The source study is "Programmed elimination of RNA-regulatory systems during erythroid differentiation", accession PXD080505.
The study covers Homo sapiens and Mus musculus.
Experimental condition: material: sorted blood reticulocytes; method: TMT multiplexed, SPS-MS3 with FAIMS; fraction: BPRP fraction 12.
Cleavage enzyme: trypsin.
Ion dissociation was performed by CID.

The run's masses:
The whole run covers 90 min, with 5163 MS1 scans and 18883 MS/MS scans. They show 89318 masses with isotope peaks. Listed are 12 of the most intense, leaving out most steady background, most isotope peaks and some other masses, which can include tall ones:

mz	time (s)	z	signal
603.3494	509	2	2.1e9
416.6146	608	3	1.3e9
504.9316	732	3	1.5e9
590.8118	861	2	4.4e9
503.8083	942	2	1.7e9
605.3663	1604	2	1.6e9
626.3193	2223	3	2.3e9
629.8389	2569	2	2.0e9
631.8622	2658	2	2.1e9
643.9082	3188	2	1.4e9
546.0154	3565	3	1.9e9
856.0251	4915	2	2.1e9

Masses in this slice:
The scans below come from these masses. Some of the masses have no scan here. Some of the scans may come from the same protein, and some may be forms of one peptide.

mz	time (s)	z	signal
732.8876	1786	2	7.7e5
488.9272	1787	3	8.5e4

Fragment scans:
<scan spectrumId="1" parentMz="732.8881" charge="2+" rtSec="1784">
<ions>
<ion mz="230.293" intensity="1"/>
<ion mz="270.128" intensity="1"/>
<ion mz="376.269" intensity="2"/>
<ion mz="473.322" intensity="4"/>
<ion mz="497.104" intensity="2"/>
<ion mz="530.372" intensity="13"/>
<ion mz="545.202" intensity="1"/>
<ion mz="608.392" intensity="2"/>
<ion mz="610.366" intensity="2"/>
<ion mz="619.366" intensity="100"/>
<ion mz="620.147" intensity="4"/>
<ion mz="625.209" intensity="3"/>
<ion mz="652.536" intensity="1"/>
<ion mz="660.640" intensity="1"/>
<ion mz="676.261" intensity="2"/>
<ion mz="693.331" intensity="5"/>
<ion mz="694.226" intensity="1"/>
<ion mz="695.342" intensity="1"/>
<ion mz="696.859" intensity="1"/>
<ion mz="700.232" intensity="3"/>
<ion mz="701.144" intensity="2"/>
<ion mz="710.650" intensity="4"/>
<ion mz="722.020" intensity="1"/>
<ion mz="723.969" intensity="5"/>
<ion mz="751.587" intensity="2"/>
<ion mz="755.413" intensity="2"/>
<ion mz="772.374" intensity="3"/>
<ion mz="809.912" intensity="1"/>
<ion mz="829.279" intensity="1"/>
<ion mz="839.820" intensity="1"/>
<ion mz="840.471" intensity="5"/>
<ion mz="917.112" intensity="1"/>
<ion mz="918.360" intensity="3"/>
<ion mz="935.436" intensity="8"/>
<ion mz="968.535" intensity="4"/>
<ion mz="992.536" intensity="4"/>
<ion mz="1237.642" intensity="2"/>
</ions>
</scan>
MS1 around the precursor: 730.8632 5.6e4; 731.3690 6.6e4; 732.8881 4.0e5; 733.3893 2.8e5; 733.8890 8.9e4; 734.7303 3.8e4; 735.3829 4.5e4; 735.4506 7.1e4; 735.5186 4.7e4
Ranked matches:
- INPGDGAFYGPK(tmt), high
What each peak is:
y1+	376.269
y2+	473.322
b8+	772.374
y5+	840.471
b9-NH3+	918.360
b9+	935.436
y7+	968.535
y10+	1237.642

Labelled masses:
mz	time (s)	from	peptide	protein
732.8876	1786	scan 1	INPGDGAFYGPK(tmt)	Tars3 (or a close relative)
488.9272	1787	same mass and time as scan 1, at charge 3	INPGDGAFYGPK(tmt)	Tars3 (or a close relative)